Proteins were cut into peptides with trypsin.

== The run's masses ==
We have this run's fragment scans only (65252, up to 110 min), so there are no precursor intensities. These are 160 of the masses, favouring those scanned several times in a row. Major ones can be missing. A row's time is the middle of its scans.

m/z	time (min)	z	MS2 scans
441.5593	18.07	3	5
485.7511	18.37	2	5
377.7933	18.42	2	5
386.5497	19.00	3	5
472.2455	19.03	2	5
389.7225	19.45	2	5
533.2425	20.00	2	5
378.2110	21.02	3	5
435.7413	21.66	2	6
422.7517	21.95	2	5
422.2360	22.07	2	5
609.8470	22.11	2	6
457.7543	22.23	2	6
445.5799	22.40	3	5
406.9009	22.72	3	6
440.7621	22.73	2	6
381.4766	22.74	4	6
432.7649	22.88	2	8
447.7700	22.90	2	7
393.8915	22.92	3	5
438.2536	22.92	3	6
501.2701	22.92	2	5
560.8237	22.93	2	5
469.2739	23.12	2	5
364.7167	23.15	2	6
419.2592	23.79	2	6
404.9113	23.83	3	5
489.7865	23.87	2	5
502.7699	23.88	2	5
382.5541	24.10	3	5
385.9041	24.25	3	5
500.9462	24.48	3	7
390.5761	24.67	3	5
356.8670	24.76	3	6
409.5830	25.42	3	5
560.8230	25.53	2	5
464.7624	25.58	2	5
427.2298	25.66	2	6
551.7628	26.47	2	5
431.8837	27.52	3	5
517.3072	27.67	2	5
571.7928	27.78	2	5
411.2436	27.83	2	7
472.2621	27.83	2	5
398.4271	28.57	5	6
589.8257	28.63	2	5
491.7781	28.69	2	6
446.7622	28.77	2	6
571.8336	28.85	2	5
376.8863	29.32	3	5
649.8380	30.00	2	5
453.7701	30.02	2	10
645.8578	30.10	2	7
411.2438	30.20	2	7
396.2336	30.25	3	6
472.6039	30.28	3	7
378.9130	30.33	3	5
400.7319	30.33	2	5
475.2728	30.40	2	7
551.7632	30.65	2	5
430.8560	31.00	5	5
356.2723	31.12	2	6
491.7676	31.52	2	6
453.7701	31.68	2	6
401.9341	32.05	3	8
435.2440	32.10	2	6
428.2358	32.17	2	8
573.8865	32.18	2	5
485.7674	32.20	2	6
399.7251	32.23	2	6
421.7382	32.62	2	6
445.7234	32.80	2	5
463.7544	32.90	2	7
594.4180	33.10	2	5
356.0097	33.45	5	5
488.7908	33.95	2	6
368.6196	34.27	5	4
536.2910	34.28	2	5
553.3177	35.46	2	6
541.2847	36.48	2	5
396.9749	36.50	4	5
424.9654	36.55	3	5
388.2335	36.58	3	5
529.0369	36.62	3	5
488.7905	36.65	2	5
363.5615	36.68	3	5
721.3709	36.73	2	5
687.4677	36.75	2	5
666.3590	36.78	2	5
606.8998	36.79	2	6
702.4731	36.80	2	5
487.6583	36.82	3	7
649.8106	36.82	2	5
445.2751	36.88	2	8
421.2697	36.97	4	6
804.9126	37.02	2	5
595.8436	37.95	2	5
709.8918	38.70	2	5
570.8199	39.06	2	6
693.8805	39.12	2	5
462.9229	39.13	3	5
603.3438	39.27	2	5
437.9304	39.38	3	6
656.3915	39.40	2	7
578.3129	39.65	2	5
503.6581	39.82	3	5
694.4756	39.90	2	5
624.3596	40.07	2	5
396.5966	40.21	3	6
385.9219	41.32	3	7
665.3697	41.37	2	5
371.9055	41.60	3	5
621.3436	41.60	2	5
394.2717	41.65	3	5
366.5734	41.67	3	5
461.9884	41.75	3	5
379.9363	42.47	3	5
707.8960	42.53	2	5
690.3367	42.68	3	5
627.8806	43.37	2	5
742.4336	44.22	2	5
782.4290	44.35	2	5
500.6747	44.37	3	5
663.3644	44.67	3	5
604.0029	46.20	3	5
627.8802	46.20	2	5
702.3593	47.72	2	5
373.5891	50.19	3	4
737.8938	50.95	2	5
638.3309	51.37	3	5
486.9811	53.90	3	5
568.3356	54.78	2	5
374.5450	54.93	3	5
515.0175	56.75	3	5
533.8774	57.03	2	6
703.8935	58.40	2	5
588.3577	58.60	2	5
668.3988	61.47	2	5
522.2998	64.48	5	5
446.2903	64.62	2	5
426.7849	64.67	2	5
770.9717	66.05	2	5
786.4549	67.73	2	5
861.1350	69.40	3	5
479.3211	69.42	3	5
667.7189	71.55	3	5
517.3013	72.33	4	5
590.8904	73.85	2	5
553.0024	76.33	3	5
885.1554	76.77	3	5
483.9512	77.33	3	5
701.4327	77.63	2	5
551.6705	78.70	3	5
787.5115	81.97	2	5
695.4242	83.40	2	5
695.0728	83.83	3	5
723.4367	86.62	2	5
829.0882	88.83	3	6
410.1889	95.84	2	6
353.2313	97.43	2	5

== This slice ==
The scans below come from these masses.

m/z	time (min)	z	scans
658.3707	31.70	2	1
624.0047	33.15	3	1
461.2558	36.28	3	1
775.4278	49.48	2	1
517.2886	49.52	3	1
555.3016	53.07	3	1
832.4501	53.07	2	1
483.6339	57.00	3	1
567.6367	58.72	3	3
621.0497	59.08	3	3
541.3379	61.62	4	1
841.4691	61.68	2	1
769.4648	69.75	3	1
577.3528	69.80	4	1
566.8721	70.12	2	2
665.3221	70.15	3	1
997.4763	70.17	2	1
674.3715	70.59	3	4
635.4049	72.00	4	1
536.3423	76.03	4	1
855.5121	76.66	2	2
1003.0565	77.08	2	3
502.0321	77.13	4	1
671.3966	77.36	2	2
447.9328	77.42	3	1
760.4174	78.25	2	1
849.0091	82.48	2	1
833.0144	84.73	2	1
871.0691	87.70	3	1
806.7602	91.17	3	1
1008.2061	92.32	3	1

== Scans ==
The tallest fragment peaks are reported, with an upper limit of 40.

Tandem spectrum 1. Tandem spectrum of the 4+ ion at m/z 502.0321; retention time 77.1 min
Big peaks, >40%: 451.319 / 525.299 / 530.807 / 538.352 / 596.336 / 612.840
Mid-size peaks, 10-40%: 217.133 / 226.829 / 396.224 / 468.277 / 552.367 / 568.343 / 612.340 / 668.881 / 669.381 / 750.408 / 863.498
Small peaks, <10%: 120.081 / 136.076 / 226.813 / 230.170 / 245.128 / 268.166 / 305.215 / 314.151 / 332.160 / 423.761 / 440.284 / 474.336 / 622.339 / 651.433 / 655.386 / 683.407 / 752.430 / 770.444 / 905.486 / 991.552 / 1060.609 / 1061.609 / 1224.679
Peaks accounted for: 451.319 y1, 596.336 b3, 525.299 b2, 552.367 y2, 750.408 b5, 396.224 internal-PGLQ, 568.343 a3, 863.498 b6, 468.277 b1, 683.407 y3, 770.444 y4, 136.076 immonium Y, 120.081 immonium F, 314.151 internal-PFS-18, 991.552 b7, 305.215 intact tag, 268.166 internal-PGL, 752.430 y4-18, 332.160 internal-PFS, 440.284 a1
Possible peptides:
  [TMTpro]-YGAPGLQPFSMTK[TMTpro] [firm]

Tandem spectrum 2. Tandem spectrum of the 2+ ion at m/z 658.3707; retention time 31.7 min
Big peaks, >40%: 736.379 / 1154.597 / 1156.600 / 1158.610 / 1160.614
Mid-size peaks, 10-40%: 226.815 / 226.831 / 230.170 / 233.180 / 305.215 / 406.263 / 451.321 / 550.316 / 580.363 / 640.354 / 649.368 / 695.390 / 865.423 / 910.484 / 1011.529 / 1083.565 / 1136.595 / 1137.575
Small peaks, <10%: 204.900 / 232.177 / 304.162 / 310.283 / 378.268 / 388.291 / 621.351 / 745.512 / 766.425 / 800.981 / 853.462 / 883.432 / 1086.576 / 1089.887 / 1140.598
Peaks accounted for: 736.379 b5, 580.363 y2, 451.321 y1, 910.484 y6, 865.423 b6, 649.368 parent-18^2+, 406.263 b1, 695.390 y3, 305.215 intact tag, 550.316 b3, 621.351 b4, 766.425 y4, 853.462 y5, 378.268 a1
Possible peptides:
  [TMTpro]-TGSADEK[TMTpro] [firm]

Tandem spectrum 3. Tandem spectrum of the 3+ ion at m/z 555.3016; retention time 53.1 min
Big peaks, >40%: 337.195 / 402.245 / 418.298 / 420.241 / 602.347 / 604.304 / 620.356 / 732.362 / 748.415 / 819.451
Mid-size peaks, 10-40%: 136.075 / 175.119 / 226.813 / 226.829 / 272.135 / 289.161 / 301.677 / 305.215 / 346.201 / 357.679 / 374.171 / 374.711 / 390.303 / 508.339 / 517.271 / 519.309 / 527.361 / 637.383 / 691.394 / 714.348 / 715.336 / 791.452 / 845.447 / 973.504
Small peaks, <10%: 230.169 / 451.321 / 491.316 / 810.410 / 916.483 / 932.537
Peaks accounted for: 732.362 y6, 748.415 b5, 819.451 b6, 604.304 y5, 402.245 y3, 620.356 b3, 602.347 b3-18, 420.241 b1, 715.336 y6-17, 519.309 b2, 845.447 y7, 791.452 a6, 517.271 y4, 357.679 y6-18^2+, 714.348 y6-18, 691.394 b4, 289.161 y2, 272.135 y2-17, 175.119 y1, 973.504 y9, 305.215 intact tag, 916.483 y8, 491.316 a2, 932.537 b7
Possible peptides:
  [TMTpro]-DVTAGAIQSDINR [firm]

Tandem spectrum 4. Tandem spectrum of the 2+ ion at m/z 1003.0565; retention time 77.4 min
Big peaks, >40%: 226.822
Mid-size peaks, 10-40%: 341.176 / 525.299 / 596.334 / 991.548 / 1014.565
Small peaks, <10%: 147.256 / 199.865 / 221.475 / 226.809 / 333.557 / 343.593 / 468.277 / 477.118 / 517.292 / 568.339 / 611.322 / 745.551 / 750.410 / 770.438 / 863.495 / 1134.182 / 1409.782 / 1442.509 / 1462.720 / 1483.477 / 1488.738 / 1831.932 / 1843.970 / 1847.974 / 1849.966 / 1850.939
Same neutral mass as scan 1, at another charge and at about the same time. The peaks in common include scan 1's b1, b2, b3, b5, b6, b7 and y4.
Peaks accounted for: 596.334 b3, 1014.565 y6, 525.299 b2, 991.548 b7, 468.277 b1, 1409.782 y10, 863.495 b6, 770.438 y4, 568.339 a3, 750.410 b5
Possible peptides:
  [TMTpro]-YGAPGLQPFSMTK[TMTpro] [firm]

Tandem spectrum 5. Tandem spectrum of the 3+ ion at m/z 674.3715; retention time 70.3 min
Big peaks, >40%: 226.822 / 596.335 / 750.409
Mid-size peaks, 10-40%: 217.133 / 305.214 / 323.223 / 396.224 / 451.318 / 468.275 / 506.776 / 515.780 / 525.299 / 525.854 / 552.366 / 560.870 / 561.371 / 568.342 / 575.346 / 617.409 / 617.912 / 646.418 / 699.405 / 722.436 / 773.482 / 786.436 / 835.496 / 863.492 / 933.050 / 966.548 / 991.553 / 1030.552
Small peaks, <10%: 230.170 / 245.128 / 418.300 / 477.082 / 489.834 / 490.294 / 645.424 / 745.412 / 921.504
Against scan 1, the neutral mass is about 15.99 Da heavier. Shared peaks include scan 1's b1, b2, b3, b5, b6, b7, y1 and y2. Shifted by that mass: scan 1's y3 to 699.405, y4 to 786.436.
Peaks accounted for: 596.335 b3, 750.409 b5, 515.780 y6^2+, 451.318 y1, 863.492 b6, 552.366 y2, 722.436 y4-64, 991.553 b7, 786.436 y4, 525.299 b2, 217.133 internal-PF-28, 506.776 y6-18^2+, 835.496 a6, 305.214 intact tag, 568.342 a3, 1030.552 y6, 396.224 internal-PGLQ, 468.275 b1, 699.405 y3, 245.128 internal-PF
Possible peptides:
  [TMTpro]-YGAPGLQPFSM[Oxidation]TK[TMTpro] [firm]

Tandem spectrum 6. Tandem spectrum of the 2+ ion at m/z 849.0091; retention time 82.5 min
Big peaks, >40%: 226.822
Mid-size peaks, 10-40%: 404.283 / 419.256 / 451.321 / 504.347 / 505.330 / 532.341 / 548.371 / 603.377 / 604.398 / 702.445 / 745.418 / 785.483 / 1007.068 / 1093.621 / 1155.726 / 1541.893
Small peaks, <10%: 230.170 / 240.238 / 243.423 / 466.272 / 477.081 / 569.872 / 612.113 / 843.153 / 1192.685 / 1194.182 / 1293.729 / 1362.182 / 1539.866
Peaks accounted for: 1093.621 y6, 604.398 b3, 505.330 b2, 451.321 y1, 404.283 b1, 1293.729 y8, 1192.685 y7
Possible peptides:
  [TMTpro]-VTVPVLW[Dioxidation]DK[TMTpro] [good]

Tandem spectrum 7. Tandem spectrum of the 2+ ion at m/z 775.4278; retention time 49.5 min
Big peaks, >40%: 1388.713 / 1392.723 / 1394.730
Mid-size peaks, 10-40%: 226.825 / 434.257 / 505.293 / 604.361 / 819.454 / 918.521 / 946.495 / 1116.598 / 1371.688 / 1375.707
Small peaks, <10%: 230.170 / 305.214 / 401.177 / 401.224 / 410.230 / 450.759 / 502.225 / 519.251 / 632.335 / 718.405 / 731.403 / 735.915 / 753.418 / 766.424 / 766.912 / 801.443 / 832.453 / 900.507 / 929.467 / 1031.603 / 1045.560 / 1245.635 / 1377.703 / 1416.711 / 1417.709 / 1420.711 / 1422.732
Peaks accounted for: 1116.598 y10, 434.257 b1, 918.521 b6, 505.293 b2, 604.361 b3, 819.454 b5, 946.495 y8, 1045.560 y9, 766.912 parent-17^2+, 718.405 b4, 1031.603 b7, 766.424 parent-18^2+, 519.251 y4, 632.335 y5, 801.443 b5-18, 900.507 b6-18, 832.453 y7, 731.403 y6, 929.467 y8-17, 502.225 y4-17, 401.177 y3-17, 305.214 intact tag
Possible peptides:
  [TMTpro]-EAVNTVITNER [firm]

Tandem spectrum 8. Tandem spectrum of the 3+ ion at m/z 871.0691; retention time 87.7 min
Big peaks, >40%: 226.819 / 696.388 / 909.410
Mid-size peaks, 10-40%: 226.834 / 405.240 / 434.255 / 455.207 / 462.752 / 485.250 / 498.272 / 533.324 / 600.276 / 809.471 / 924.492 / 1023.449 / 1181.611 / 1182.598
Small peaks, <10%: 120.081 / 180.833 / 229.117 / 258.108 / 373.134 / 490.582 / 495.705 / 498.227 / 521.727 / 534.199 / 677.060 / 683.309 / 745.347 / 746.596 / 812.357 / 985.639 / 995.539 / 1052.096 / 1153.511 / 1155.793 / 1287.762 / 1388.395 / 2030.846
Peaks accounted for: 696.388 b3, 909.410 y7, 809.471 b4, 924.492 b5, 533.324 b2, 1023.449 y8, 600.276 y4, 485.250 y3, 455.207 y7^2+, 434.255 b1, 120.081 immonium F, 373.134 internal-DAAD, 812.357 y6, 995.539 b6, 229.117 internal-ID, 258.108 internal-DAA
Possible peptides:
  [TMTpro]-EVYIDAADFMENPPDDYFR [firm]

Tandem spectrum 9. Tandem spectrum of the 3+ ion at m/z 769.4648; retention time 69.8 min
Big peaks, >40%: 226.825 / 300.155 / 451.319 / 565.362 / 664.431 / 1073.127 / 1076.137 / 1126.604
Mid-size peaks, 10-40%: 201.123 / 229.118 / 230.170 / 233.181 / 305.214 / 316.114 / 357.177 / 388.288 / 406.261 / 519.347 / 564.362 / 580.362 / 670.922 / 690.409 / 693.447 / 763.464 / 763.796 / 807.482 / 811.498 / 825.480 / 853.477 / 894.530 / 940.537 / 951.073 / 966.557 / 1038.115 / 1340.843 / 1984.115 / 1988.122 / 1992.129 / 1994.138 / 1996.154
Peaks accounted for: 451.319 y1, 690.409 b4, 763.796 parent-17^3+, 305.214 intact tag, 406.261 b1, 853.477 b5, 693.447 y3, 894.530 y11^2+, 807.482 b10^2+, 670.922 y7^2+, 580.362 y2, 966.557 b6, 519.347 b2, 951.073 y12^2+, 763.464 parent-18^3+, 825.480 a5, 1340.843 y7
Possible peptides:
  [TMTpro]-TLGNYLGGTK[TMTpro]LEK[TMTpro] [firm]

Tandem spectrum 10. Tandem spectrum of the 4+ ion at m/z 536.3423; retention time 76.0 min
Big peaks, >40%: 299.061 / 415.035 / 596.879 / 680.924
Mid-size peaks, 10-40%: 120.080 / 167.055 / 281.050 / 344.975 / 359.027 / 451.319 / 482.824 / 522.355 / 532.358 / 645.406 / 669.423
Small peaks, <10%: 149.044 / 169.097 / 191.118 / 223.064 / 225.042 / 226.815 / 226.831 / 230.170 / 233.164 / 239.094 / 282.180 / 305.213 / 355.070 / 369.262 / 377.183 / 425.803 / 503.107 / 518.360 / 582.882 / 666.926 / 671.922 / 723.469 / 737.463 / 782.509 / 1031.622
Peaks accounted for: 596.879 b5^2+, 680.924 b7^2+, 522.355 y2, 451.319 y1, 532.358 b4^2+, 482.824 b3^2+, 120.080 immonium F, 669.423 y3, 645.406 b6^2+, 737.463 b8^2+, 369.262 b1^2+, 169.097 internal-PA, 425.803 b2^2+, 782.509 y4, 282.180 internal-PAL, 671.922 b7-18^2+, 305.213 intact tag
Possible peptides:
  [TMTpro]-K[TMTpro]LNVEPALFAK[TMTpro] [firm]

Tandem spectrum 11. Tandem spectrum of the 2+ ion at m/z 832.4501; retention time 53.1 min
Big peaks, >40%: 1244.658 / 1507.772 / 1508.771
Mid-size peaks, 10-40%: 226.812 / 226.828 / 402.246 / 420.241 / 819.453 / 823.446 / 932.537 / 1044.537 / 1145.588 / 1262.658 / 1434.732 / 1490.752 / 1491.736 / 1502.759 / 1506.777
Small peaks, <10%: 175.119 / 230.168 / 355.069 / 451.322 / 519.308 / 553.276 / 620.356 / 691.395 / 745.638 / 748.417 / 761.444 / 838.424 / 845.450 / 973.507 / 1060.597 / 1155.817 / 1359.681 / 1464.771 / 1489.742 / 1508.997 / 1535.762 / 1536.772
The same neutral mass as scan 3, in a different charge state and at about the same time. The peaks in common include that scan's b4, b5, b6, b7, y1, y3, y7 and y9.
Peaks accounted for: 1244.658 y12, 402.246 y3, 420.241 b1, 1145.588 y11, 819.453 b6, 1262.658 b10, 932.537 b7, 1044.537 y10, 823.446 parent-18^2+, 620.356 b3, 175.119 y1, 748.417 b5, 973.507 y9, 519.308 b2, 1060.597 b8, 691.395 b4, 845.450 y7
Possible peptides:
  [TMTpro]-DVTAGAIQSDINR [firm]

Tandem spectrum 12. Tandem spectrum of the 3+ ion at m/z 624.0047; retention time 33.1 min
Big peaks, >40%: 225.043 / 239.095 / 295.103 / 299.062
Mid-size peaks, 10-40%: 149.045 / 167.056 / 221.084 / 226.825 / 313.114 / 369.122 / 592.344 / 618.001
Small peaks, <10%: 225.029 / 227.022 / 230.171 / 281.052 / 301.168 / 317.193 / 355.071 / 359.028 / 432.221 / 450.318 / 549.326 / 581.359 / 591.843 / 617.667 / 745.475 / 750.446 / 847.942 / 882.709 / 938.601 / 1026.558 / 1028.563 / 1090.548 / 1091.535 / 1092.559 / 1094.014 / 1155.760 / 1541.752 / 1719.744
Peaks accounted for: no assignments
Possible peptides: unidentified

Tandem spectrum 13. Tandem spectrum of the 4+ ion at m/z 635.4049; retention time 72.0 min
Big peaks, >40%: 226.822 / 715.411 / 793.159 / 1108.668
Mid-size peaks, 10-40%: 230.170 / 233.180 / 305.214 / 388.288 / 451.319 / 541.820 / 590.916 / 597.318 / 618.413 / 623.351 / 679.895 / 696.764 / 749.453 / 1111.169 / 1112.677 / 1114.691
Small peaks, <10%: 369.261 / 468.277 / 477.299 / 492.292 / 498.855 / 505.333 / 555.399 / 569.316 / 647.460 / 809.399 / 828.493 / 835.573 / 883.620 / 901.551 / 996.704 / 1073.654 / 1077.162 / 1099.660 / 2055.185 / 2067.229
Peaks accounted for: 715.411 b7^2+, 679.895 b6^2+, 451.319 y1, 623.351 b5^2+, 541.820 b4^2+, 590.916 y5^2+, 305.214 intact tag, 696.764 b10^3+, 498.855 y3^2+, 555.399 y4^2+, 647.460 y6^2+, 477.299 b3^2+, 369.261 b1^2+, 996.704 y3, 883.620 y2, 901.551 y10^2+, 828.493 b9^2+
Possible peptides:
  [TMTpro]-K[TMTpro]SEEYLAILK[TMTpro]K[TMTpro] [firm]

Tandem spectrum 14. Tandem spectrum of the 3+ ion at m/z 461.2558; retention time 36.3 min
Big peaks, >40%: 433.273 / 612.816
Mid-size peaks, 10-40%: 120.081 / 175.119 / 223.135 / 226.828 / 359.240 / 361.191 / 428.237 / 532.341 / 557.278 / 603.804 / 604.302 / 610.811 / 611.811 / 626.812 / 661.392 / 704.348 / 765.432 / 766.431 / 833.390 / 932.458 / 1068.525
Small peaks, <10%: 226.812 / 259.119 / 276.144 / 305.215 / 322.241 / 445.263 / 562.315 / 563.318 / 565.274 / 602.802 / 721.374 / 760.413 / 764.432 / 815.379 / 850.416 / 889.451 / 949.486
Peaks accounted for: 433.273 b1, 361.191 y5^2+, 175.119 y1, 704.348 y5-17, 833.390 y6-17, 932.458 y7-17, 532.341 b2, 223.135 y3^2+, 557.278 y4-17, 428.237 y3-17, 120.081 immonium F, 721.374 y5, 445.263 y3, 949.486 y7, 305.215 intact tag, 850.416 y6
Possible peptides:
  [TMTpro]-QVEFENRR [firm]

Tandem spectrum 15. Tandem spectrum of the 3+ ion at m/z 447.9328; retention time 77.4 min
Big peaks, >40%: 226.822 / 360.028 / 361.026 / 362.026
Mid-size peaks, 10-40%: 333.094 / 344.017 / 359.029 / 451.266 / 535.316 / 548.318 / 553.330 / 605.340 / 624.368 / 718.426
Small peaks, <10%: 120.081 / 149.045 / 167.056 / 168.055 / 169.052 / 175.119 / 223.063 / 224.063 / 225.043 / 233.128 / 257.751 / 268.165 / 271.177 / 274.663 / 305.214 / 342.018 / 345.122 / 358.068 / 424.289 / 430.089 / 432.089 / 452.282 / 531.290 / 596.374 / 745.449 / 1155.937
Peaks accounted for: 605.340 y5, 624.368 b3, 553.330 b2, 548.318 y4, 451.266 y3, 535.316 b2-18, 718.426 y6, 452.282 b1, 274.663 y4^2+, 596.374 a3, 175.119 y1, 424.289 a1, 271.177 y2-17, 305.214 intact tag, 120.081 immonium F, 531.290 y4-17, 268.165 internal-LGP
Possible peptides:
  [TMTpro]-FTALGPYIR [firm]

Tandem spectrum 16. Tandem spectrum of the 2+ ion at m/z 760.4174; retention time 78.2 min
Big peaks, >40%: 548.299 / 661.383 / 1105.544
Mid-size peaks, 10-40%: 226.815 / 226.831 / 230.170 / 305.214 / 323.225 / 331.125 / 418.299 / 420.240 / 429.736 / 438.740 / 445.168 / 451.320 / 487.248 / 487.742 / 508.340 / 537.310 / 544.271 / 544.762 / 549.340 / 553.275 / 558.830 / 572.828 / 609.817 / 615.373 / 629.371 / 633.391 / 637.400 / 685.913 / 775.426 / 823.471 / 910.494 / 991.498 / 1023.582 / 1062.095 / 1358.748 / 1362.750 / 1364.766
Peaks accounted for: 661.383 b4, 1105.544 b8, 548.299 b3, 775.426 b5, 991.498 b7, 420.240 b1, 305.214 intact tag, 331.125 internal-NTD, 633.391 a4, 445.168 internal-NTDN
Possible peptides:
  [TMTpro]-DAGINTDNIVAL [firm]

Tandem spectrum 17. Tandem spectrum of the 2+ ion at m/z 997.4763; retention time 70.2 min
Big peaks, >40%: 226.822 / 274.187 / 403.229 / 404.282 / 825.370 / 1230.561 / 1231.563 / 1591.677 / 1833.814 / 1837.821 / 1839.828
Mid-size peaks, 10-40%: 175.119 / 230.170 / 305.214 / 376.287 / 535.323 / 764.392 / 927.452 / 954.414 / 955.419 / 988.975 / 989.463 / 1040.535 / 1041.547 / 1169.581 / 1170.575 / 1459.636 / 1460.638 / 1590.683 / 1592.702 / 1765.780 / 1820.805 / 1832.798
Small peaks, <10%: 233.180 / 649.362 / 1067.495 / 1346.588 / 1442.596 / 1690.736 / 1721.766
Peaks accounted for: 404.282 b1, 403.229 y3, 1230.561 y10, 825.370 y7, 274.187 y2, 764.392 b4, 376.287 a1, 927.452 b5, 175.119 y1, 305.214 intact tag, 1460.638 y12 iso1, 535.323 b2, 1170.575 b7 iso1, 1041.547 b6 iso1, 1590.683 y13, 1040.535 b6, 1169.581 b7, 1459.636 y12, 955.419 y8 iso1, 954.414 y8, 649.362 b3, 1067.495 y9, 1442.596 y12-17
Possible peptides:
  [TMTpro]-VMNDYLEGSYDEVR [firm]

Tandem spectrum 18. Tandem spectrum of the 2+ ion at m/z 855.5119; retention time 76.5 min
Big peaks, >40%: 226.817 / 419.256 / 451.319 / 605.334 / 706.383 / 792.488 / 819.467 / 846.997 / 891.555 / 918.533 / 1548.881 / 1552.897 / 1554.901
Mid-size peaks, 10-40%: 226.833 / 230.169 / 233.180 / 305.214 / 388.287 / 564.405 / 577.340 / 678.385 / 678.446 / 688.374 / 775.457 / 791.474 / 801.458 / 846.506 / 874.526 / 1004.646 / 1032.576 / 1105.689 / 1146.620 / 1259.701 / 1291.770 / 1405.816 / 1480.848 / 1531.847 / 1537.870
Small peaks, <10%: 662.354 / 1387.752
Peaks accounted for: 706.383 b3, 819.467 b4, 792.488 y4, 451.319 y1, 419.256 b1, 846.997 parent-17^2+, 918.533 b5, 891.555 y5, 605.334 b2, 564.405 y2, 678.446 y3, 1259.701 b8, 1105.689 y7, 1146.620 b7, 1004.646 y6, 305.214 intact tag, 1032.576 b6, 577.340 a2, 801.458 b4-18, 775.457 y4-17, 791.474 a4, 1291.770 y8, 688.374 b3-18, 846.506 parent-18^2+, 678.385 a3, 874.526 y5-17
Possible peptides:
  [TMTpro]-NWTIVNNLK[TMTpro] [firm]

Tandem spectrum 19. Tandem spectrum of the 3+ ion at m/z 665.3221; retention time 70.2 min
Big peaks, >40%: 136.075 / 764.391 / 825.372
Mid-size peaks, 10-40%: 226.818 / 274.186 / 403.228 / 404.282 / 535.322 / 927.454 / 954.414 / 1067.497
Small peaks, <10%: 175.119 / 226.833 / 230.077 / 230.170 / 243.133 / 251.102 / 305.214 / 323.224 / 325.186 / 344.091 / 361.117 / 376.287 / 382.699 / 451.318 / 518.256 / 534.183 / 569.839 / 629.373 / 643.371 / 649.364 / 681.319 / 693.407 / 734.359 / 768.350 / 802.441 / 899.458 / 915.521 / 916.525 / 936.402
The same neutral mass as scan 17, at another charge and at about the same time. Shared peaks include scan 17's b4, b5, y1, y2, y3, y7, y8 and y9.
Peaks accounted for: 764.391 b4, 136.075 immonium Y, 825.372 y7, 404.282 b1, 954.414 y8, 927.454 b5, 535.322 b2, 403.228 y3, 1067.497 y9, 274.186 y2, 518.256 y4, 681.319 y5, 649.364 b3, 936.402 y8-18, 899.458 a5, 768.350 y6, 175.119 y1, 305.214 intact tag, 361.117 internal-MND, 376.287 a1, 243.133 internal-LE, 230.077 internal-ND, 251.102 internal-SY
Possible peptides:
  [TMTpro]-VMNDYLEGSYDEVR [firm]

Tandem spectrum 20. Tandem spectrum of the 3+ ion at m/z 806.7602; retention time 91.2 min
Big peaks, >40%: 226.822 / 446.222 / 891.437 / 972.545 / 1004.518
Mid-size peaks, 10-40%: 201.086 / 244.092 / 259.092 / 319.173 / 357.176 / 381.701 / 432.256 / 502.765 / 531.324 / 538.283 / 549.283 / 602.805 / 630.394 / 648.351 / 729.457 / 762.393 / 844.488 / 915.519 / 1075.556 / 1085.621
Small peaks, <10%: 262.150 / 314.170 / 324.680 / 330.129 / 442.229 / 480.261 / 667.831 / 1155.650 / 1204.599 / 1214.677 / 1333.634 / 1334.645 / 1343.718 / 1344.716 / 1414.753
Peaks accounted for: 972.545 y10, 891.437 b5, 1004.518 b6, 762.393 b4, 648.351 b3, 729.457 y7, 844.488 y8, 319.173 y3, 1075.556 b7, 915.519 y9, 630.394 y6, 549.283 b2, 1085.621 y11, 201.086 internal-AE, 531.324 y5, 244.092 internal-NE, 432.256 y4, 259.092 internal-EE, 357.176 internal-NEL, 1214.677 y12, 330.129 internal-AEE, 1344.716 y13 iso1, 1204.599 b8, 1414.753 y14, 1333.634 b9, 1334.645 b9 iso1, 314.170 internal-ELA, 262.150 y2, 1343.718 y13
Possible peptides:
  [TMTpro]-DEVNELAEELGADVVVIGSR [firm]

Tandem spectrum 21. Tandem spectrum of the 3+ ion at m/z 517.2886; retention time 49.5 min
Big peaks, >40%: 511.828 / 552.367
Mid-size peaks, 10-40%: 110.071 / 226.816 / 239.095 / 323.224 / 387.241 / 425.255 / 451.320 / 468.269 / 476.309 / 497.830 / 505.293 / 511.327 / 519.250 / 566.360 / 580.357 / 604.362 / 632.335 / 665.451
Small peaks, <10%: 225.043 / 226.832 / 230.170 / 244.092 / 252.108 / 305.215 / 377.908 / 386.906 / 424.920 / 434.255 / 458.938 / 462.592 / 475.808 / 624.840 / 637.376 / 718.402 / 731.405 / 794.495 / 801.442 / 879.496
The same neutral mass as scan 7, in a different charge state and at about the same time. Shared peaks include that scan's b1, b2, b3, b4, y4, y5 and y6.
Peaks accounted for: 632.335 y5, 505.293 b2, 604.362 b3, 519.250 y4, 718.402 b4, 434.255 b1, 801.442 b5-18, 731.405 y6, 305.215 intact tag
Possible peptides:
  [TMTpro]-EAVNTVITNER [firm]

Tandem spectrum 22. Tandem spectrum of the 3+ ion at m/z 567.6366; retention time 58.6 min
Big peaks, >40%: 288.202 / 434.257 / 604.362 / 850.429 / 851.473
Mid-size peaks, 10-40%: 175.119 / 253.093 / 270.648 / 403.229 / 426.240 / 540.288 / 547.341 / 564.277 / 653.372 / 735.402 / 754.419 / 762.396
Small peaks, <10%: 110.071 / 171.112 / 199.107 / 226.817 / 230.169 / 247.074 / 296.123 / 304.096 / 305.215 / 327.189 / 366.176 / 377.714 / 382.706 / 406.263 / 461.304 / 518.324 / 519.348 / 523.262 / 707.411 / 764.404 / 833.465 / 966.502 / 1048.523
Peaks accounted for: 288.202 y2, 604.362 b3, 850.429 b5, 434.257 b1, 851.473 y7, 540.288 y4, 653.372 y5, 754.419 y6, 547.341 b2, 270.648 y4^2+, 426.240 y7^2+, 735.402 b4, 403.229 y3, 253.093 internal-HD, 175.119 y1, 564.277 internal-PTIHD, 110.071 immonium H, 366.176 internal-IHD, 171.112 internal-LG, 707.411 a4, 199.107 internal-PT, 406.263 a1, 833.465 y7-18, 523.262 y4-17, 377.714 y6^2+, 327.189 y5^2+, 966.502 y8, 305.215 intact tag, 1048.523 b7, 519.348 a2, 247.074 internal-MD, 304.096 internal-GMD
Possible peptides:
  [TMTpro]-ELGMDPTIHDIR [firm]

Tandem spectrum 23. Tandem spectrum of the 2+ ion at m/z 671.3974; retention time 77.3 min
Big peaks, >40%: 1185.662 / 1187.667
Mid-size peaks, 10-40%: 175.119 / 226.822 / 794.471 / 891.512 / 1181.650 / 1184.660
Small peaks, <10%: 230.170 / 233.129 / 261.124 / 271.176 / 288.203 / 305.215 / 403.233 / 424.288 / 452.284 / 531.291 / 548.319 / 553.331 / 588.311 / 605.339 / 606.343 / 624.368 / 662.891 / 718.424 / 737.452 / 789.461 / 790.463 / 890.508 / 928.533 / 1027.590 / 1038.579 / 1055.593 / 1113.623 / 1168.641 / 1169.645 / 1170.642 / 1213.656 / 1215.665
Same neutral mass as scan 15, at another charge and at about the same time. The peaks in common include scan 15's b1, b2, b3, y1, y4, y5 and y6.
Peaks accounted for: 794.471 b5, 175.119 y1, 624.368 b3, 452.284 b1, 737.452 b4, 588.311 y5-17, 890.508 y8, 271.176 y2-17, 531.291 y4-17, 605.339 y5, 305.215 intact tag, 424.288 a1, 553.331 b2, 548.319 y4, 718.424 y6, 789.461 y7, 288.203 y2
Possible peptides:
  [TMTpro]-FTALGPYIR [firm]

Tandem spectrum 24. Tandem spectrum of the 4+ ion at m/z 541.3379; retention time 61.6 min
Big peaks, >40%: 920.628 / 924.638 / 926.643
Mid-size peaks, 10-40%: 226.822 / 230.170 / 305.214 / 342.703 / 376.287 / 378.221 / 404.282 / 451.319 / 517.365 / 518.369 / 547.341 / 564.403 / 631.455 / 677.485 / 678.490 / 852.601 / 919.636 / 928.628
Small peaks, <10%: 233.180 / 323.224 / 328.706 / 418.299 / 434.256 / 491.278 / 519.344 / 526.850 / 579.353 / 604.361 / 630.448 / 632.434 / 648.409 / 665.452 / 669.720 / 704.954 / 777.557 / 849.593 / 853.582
Peaks accounted for: no assignments
Possible peptides: none found

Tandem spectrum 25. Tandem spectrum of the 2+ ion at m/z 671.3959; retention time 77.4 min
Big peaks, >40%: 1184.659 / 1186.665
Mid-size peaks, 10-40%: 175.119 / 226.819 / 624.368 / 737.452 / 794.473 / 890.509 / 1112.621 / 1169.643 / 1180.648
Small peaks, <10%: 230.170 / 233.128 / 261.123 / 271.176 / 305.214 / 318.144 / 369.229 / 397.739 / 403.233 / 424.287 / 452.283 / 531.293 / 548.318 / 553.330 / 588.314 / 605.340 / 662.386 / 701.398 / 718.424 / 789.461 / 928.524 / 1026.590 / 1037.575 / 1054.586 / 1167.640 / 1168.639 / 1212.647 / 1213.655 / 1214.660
Same neutral mass as scan 15, in a different charge state and at about the same time. The peaks in common include scan 15's b1, b2, b3, y1, y4, y5 and y6.
Peaks accounted for: 794.473 b5, 624.368 b3, 737.452 b4, 890.509 y8, 175.119 y1, 605.340 y5, 588.314 y5-17, 452.283 b1, 1054.586 b7, 553.330 b2, 789.461 y7, 531.293 y4-17, 424.287 a1, 718.424 y6, 318.144 internal-GPY, 271.176 y2-17, 305.214 intact tag, 662.386 parent-18^2+, 548.318 y4, 1026.590 a7, 701.398 y6-17
Possible peptides:
  [TMTpro]-FTALGPYIR [firm]

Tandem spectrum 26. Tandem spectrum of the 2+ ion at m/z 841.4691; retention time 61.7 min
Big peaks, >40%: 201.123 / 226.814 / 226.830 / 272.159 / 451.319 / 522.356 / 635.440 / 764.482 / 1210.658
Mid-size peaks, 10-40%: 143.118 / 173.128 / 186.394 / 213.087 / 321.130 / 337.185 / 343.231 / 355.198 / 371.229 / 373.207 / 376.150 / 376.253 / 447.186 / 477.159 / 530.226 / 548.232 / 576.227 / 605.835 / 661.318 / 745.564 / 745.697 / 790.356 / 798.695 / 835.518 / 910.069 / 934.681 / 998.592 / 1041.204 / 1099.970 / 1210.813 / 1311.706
Peaks accounted for: 522.356 y2, 1210.658 y8, 272.159 b3, 451.319 y1, 635.440 y3, 201.123 b2, 764.482 y4, 835.518 y5, 173.128 a2, 376.150 internal-PDY, 998.592 y6, 576.227 internal-PDYAE, 447.186 internal-PDYA, 371.229 b4, 605.835 y8^2+, 343.231 a4, 213.087 internal-PD, 1311.706 y9
Possible peptides:
  TVAVTPDYAEIAK[TMTpro] [firm]

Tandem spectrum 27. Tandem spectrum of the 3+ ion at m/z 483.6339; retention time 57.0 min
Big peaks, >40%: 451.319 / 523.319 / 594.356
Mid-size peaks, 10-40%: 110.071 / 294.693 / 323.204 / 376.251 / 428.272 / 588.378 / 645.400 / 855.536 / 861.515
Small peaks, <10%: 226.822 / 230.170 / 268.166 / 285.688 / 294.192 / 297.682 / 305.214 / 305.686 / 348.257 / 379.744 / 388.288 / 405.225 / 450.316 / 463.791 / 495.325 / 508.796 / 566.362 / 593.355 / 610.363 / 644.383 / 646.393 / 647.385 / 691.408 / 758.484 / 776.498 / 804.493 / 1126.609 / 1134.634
Peaks accounted for: 594.356 b3, 451.319 y1, 523.319 b2, 645.400 y3, 294.693 y2^2+, 376.251 b1, 110.071 immonium H, 323.204 y3^2+, 588.378 y2, 861.515 b6, 428.272 y5^2+, 855.536 y5, 566.362 a3, 804.493 b5, 305.214 intact tag, 758.484 y4, 495.325 a2, 776.498 a5, 348.257 a1, 691.408 b4, 379.744 y4^2+, 463.791 y6^2+, 268.166 internal-PLG, 405.225 internal-PLGH
Possible peptides:
  [TMTpro]-AFAPLGHK[TMTpro] [firm]

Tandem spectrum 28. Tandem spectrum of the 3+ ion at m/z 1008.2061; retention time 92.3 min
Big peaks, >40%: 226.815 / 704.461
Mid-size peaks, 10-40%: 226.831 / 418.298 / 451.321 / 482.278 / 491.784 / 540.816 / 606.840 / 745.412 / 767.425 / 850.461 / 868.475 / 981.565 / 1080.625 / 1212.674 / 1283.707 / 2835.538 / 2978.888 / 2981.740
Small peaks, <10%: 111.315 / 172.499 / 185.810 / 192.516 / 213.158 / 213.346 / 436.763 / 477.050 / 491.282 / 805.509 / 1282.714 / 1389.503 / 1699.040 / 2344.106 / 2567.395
Peaks accounted for: 704.461 y4, 981.565 b6, 1080.625 b7, 451.321 y1, 868.475 b5, 767.425 b4, 418.298 b1, 850.461 b5-18, 805.509 y5, 1282.714 b9, 213.158 internal-LV
Possible peptides:
  [TMTpro]-IAYDTLVMALGSTSNDFNTPGVK[TMTpro] [good]

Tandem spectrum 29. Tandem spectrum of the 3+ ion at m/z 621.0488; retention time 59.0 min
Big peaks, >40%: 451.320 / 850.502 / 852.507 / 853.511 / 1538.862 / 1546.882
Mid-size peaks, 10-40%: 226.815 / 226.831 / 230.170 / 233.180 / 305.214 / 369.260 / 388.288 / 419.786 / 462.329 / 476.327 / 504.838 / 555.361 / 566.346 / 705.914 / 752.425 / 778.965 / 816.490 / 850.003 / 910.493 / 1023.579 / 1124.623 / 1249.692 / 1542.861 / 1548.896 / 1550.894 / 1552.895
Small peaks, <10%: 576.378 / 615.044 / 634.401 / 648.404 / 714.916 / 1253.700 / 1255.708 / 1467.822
Peaks accounted for: 451.320 y1, 910.493 y5, 566.346 y2, 705.914 b7^2+, 305.214 intact tag, 1124.623 y7, 419.786 b2^2+, 504.838 b4^2+, 476.327 b3^2+, 555.361 b5^2+, 752.425 y3, 369.260 b1^2+, 1023.579 y6, 615.044 parent-18^3+, 648.404 b6^2+
Possible peptides:
  [TMTpro]-K[TMTpro]TLGTWDK[TMTpro] [firm]

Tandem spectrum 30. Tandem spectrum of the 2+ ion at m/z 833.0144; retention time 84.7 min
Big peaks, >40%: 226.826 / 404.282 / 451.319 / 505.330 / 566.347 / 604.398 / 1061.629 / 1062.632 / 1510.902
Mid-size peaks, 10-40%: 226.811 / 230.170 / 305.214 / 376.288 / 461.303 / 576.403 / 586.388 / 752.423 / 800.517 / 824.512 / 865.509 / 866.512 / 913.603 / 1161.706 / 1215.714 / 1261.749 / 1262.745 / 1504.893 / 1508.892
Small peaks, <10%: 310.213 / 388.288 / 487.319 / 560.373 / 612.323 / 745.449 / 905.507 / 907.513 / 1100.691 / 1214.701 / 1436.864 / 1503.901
Against scan 6, this peptide measures about 31.99 Da lighter. The peaks in common include scan 6's b1, b2, b3 and y1. Shifted by that mass: that scan's y6 to 1061.629, y8 to 1261.749.
Peaks accounted for: 604.398 b3, 505.330 b2, 404.282 b1, 451.319 y1, 1061.629 y6, 566.347 y2, 752.423 y3, 586.388 b3-18, 305.214 intact tag, 865.509 y4, 866.512 y4 iso1, 576.403 a3, 376.288 a1, 800.517 b5, 913.603 b6, 1261.749 y8, 487.319 b2-18, 310.213 internal-PVL, 1214.701 b8
Possible peptides:
  [TMTpro]-VTVPVLWDK[TMTpro] [firm]

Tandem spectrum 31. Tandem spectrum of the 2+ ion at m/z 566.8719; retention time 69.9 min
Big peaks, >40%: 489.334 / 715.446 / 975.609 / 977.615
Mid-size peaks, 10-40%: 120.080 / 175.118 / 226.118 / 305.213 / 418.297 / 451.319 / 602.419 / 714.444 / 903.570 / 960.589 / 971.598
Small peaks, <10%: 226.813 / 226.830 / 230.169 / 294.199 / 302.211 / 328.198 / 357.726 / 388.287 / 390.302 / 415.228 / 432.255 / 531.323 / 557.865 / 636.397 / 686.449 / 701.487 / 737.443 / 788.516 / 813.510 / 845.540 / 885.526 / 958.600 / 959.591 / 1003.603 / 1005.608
Peaks accounted for: 489.334 b2, 715.446 y7, 418.297 b1, 602.419 b3, 175.118 y1, 305.213 intact tag, 390.302 a1, 701.487 b4, 845.540 b6, 415.228 y4-17, 328.198 y3-17, 531.323 y5, 432.255 y4, 557.865 parent-18^2+, 788.516 b5
Possible peptides:
  [TMTpro]-IAIVSGLR [firm]
Further peaks fit a co-eluting peptide: [TMTpro]-LAPQVFTANK[TMTpro] [z=3] - 451.319 y1, 636.397 y3, 714.444 b4, 737.443 y4, 813.510 b5

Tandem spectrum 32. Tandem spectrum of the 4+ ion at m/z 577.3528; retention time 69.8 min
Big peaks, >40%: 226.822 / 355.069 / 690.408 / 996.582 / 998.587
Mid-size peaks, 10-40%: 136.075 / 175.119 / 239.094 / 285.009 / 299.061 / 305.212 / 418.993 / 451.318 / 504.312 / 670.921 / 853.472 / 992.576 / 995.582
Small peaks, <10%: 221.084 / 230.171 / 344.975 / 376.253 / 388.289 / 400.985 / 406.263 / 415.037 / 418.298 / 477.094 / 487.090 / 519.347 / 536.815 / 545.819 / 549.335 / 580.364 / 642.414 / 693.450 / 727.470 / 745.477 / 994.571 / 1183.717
Same neutral mass as scan 9, in a different charge state and at about the same time. Shared peaks include that scan's b1, b2, b4, b5, y1, y2, y3 and y7^2+.
Peaks accounted for: 690.408 b4, 670.921 y7^2+, 136.075 immonium Y, 451.318 y1, 853.472 b5, 305.212 intact tag, 693.450 y3, 519.347 b2, 580.364 y2, 727.470 y8^2+, 642.414 y6^2+, 406.263 b1
Possible peptides:
  [TMTpro]-TLGNYLGGTK[TMTpro]LEK[TMTpro] [firm]

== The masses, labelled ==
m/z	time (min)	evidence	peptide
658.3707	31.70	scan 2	[TMTpro]-TGSADEK[TMTpro]
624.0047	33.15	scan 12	unlabelled
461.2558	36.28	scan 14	[TMTpro]-QVEFENRR
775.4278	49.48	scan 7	[TMTpro]-EAVNTVITNER
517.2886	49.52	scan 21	[TMTpro]-EAVNTVITNER
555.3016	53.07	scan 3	[TMTpro]-DVTAGAIQSDINR
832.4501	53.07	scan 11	[TMTpro]-DVTAGAIQSDINR
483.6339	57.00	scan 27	[TMTpro]-AFAPLGHK[TMTpro]
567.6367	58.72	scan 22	[TMTpro]-ELGMDPTIHDIR
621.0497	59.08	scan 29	[TMTpro]-K[TMTpro]TLGTWDK[TMTpro]
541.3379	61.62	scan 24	unlabelled
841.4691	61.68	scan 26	TVAVTPDYAEIAK[TMTpro]
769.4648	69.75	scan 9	[TMTpro]-TLGNYLGGTK[TMTpro]LEK[TMTpro]
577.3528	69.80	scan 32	[TMTpro]-TLGNYLGGTK[TMTpro]LEK[TMTpro]
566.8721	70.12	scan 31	[TMTpro]-IAIVSGLR
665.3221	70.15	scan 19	[TMTpro]-VMNDYLEGSYDEVR
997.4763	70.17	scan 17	[TMTpro]-VMNDYLEGSYDEVR
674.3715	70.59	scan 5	[TMTpro]-YGAPGLQPFSM[Oxidation]TK[TMTpro]
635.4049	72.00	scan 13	[TMTpro]-K[TMTpro]SEEYLAILK[TMTpro]K[TMTpro]
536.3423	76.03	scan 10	[TMTpro]-K[TMTpro]LNVEPALFAK[TMTpro]
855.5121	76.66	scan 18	[TMTpro]-NWTIVNNLK[TMTpro]
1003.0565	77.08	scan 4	[TMTpro]-YGAPGLQPFSMTK[TMTpro]
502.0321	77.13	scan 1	[TMTpro]-YGAPGLQPFSMTK[TMTpro]
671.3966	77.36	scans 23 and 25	[TMTpro]-FTALGPYIR
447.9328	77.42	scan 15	[TMTpro]-FTALGPYIR
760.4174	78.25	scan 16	[TMTpro]-DAGINTDNIVAL
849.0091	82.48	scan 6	[TMTpro]-VTVPVLW[Dioxidation]DK[TMTpro]
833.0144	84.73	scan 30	[TMTpro]-VTVPVLWDK[TMTpro]
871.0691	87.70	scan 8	[TMTpro]-EVYIDAADFMENPPDDYFR
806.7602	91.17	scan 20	[TMTpro]-DEVNELAEELGADVVVIGSR
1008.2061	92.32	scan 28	[TMTpro]-IAYDTLVMALGSTSNDFNTPGVK[TMTpro]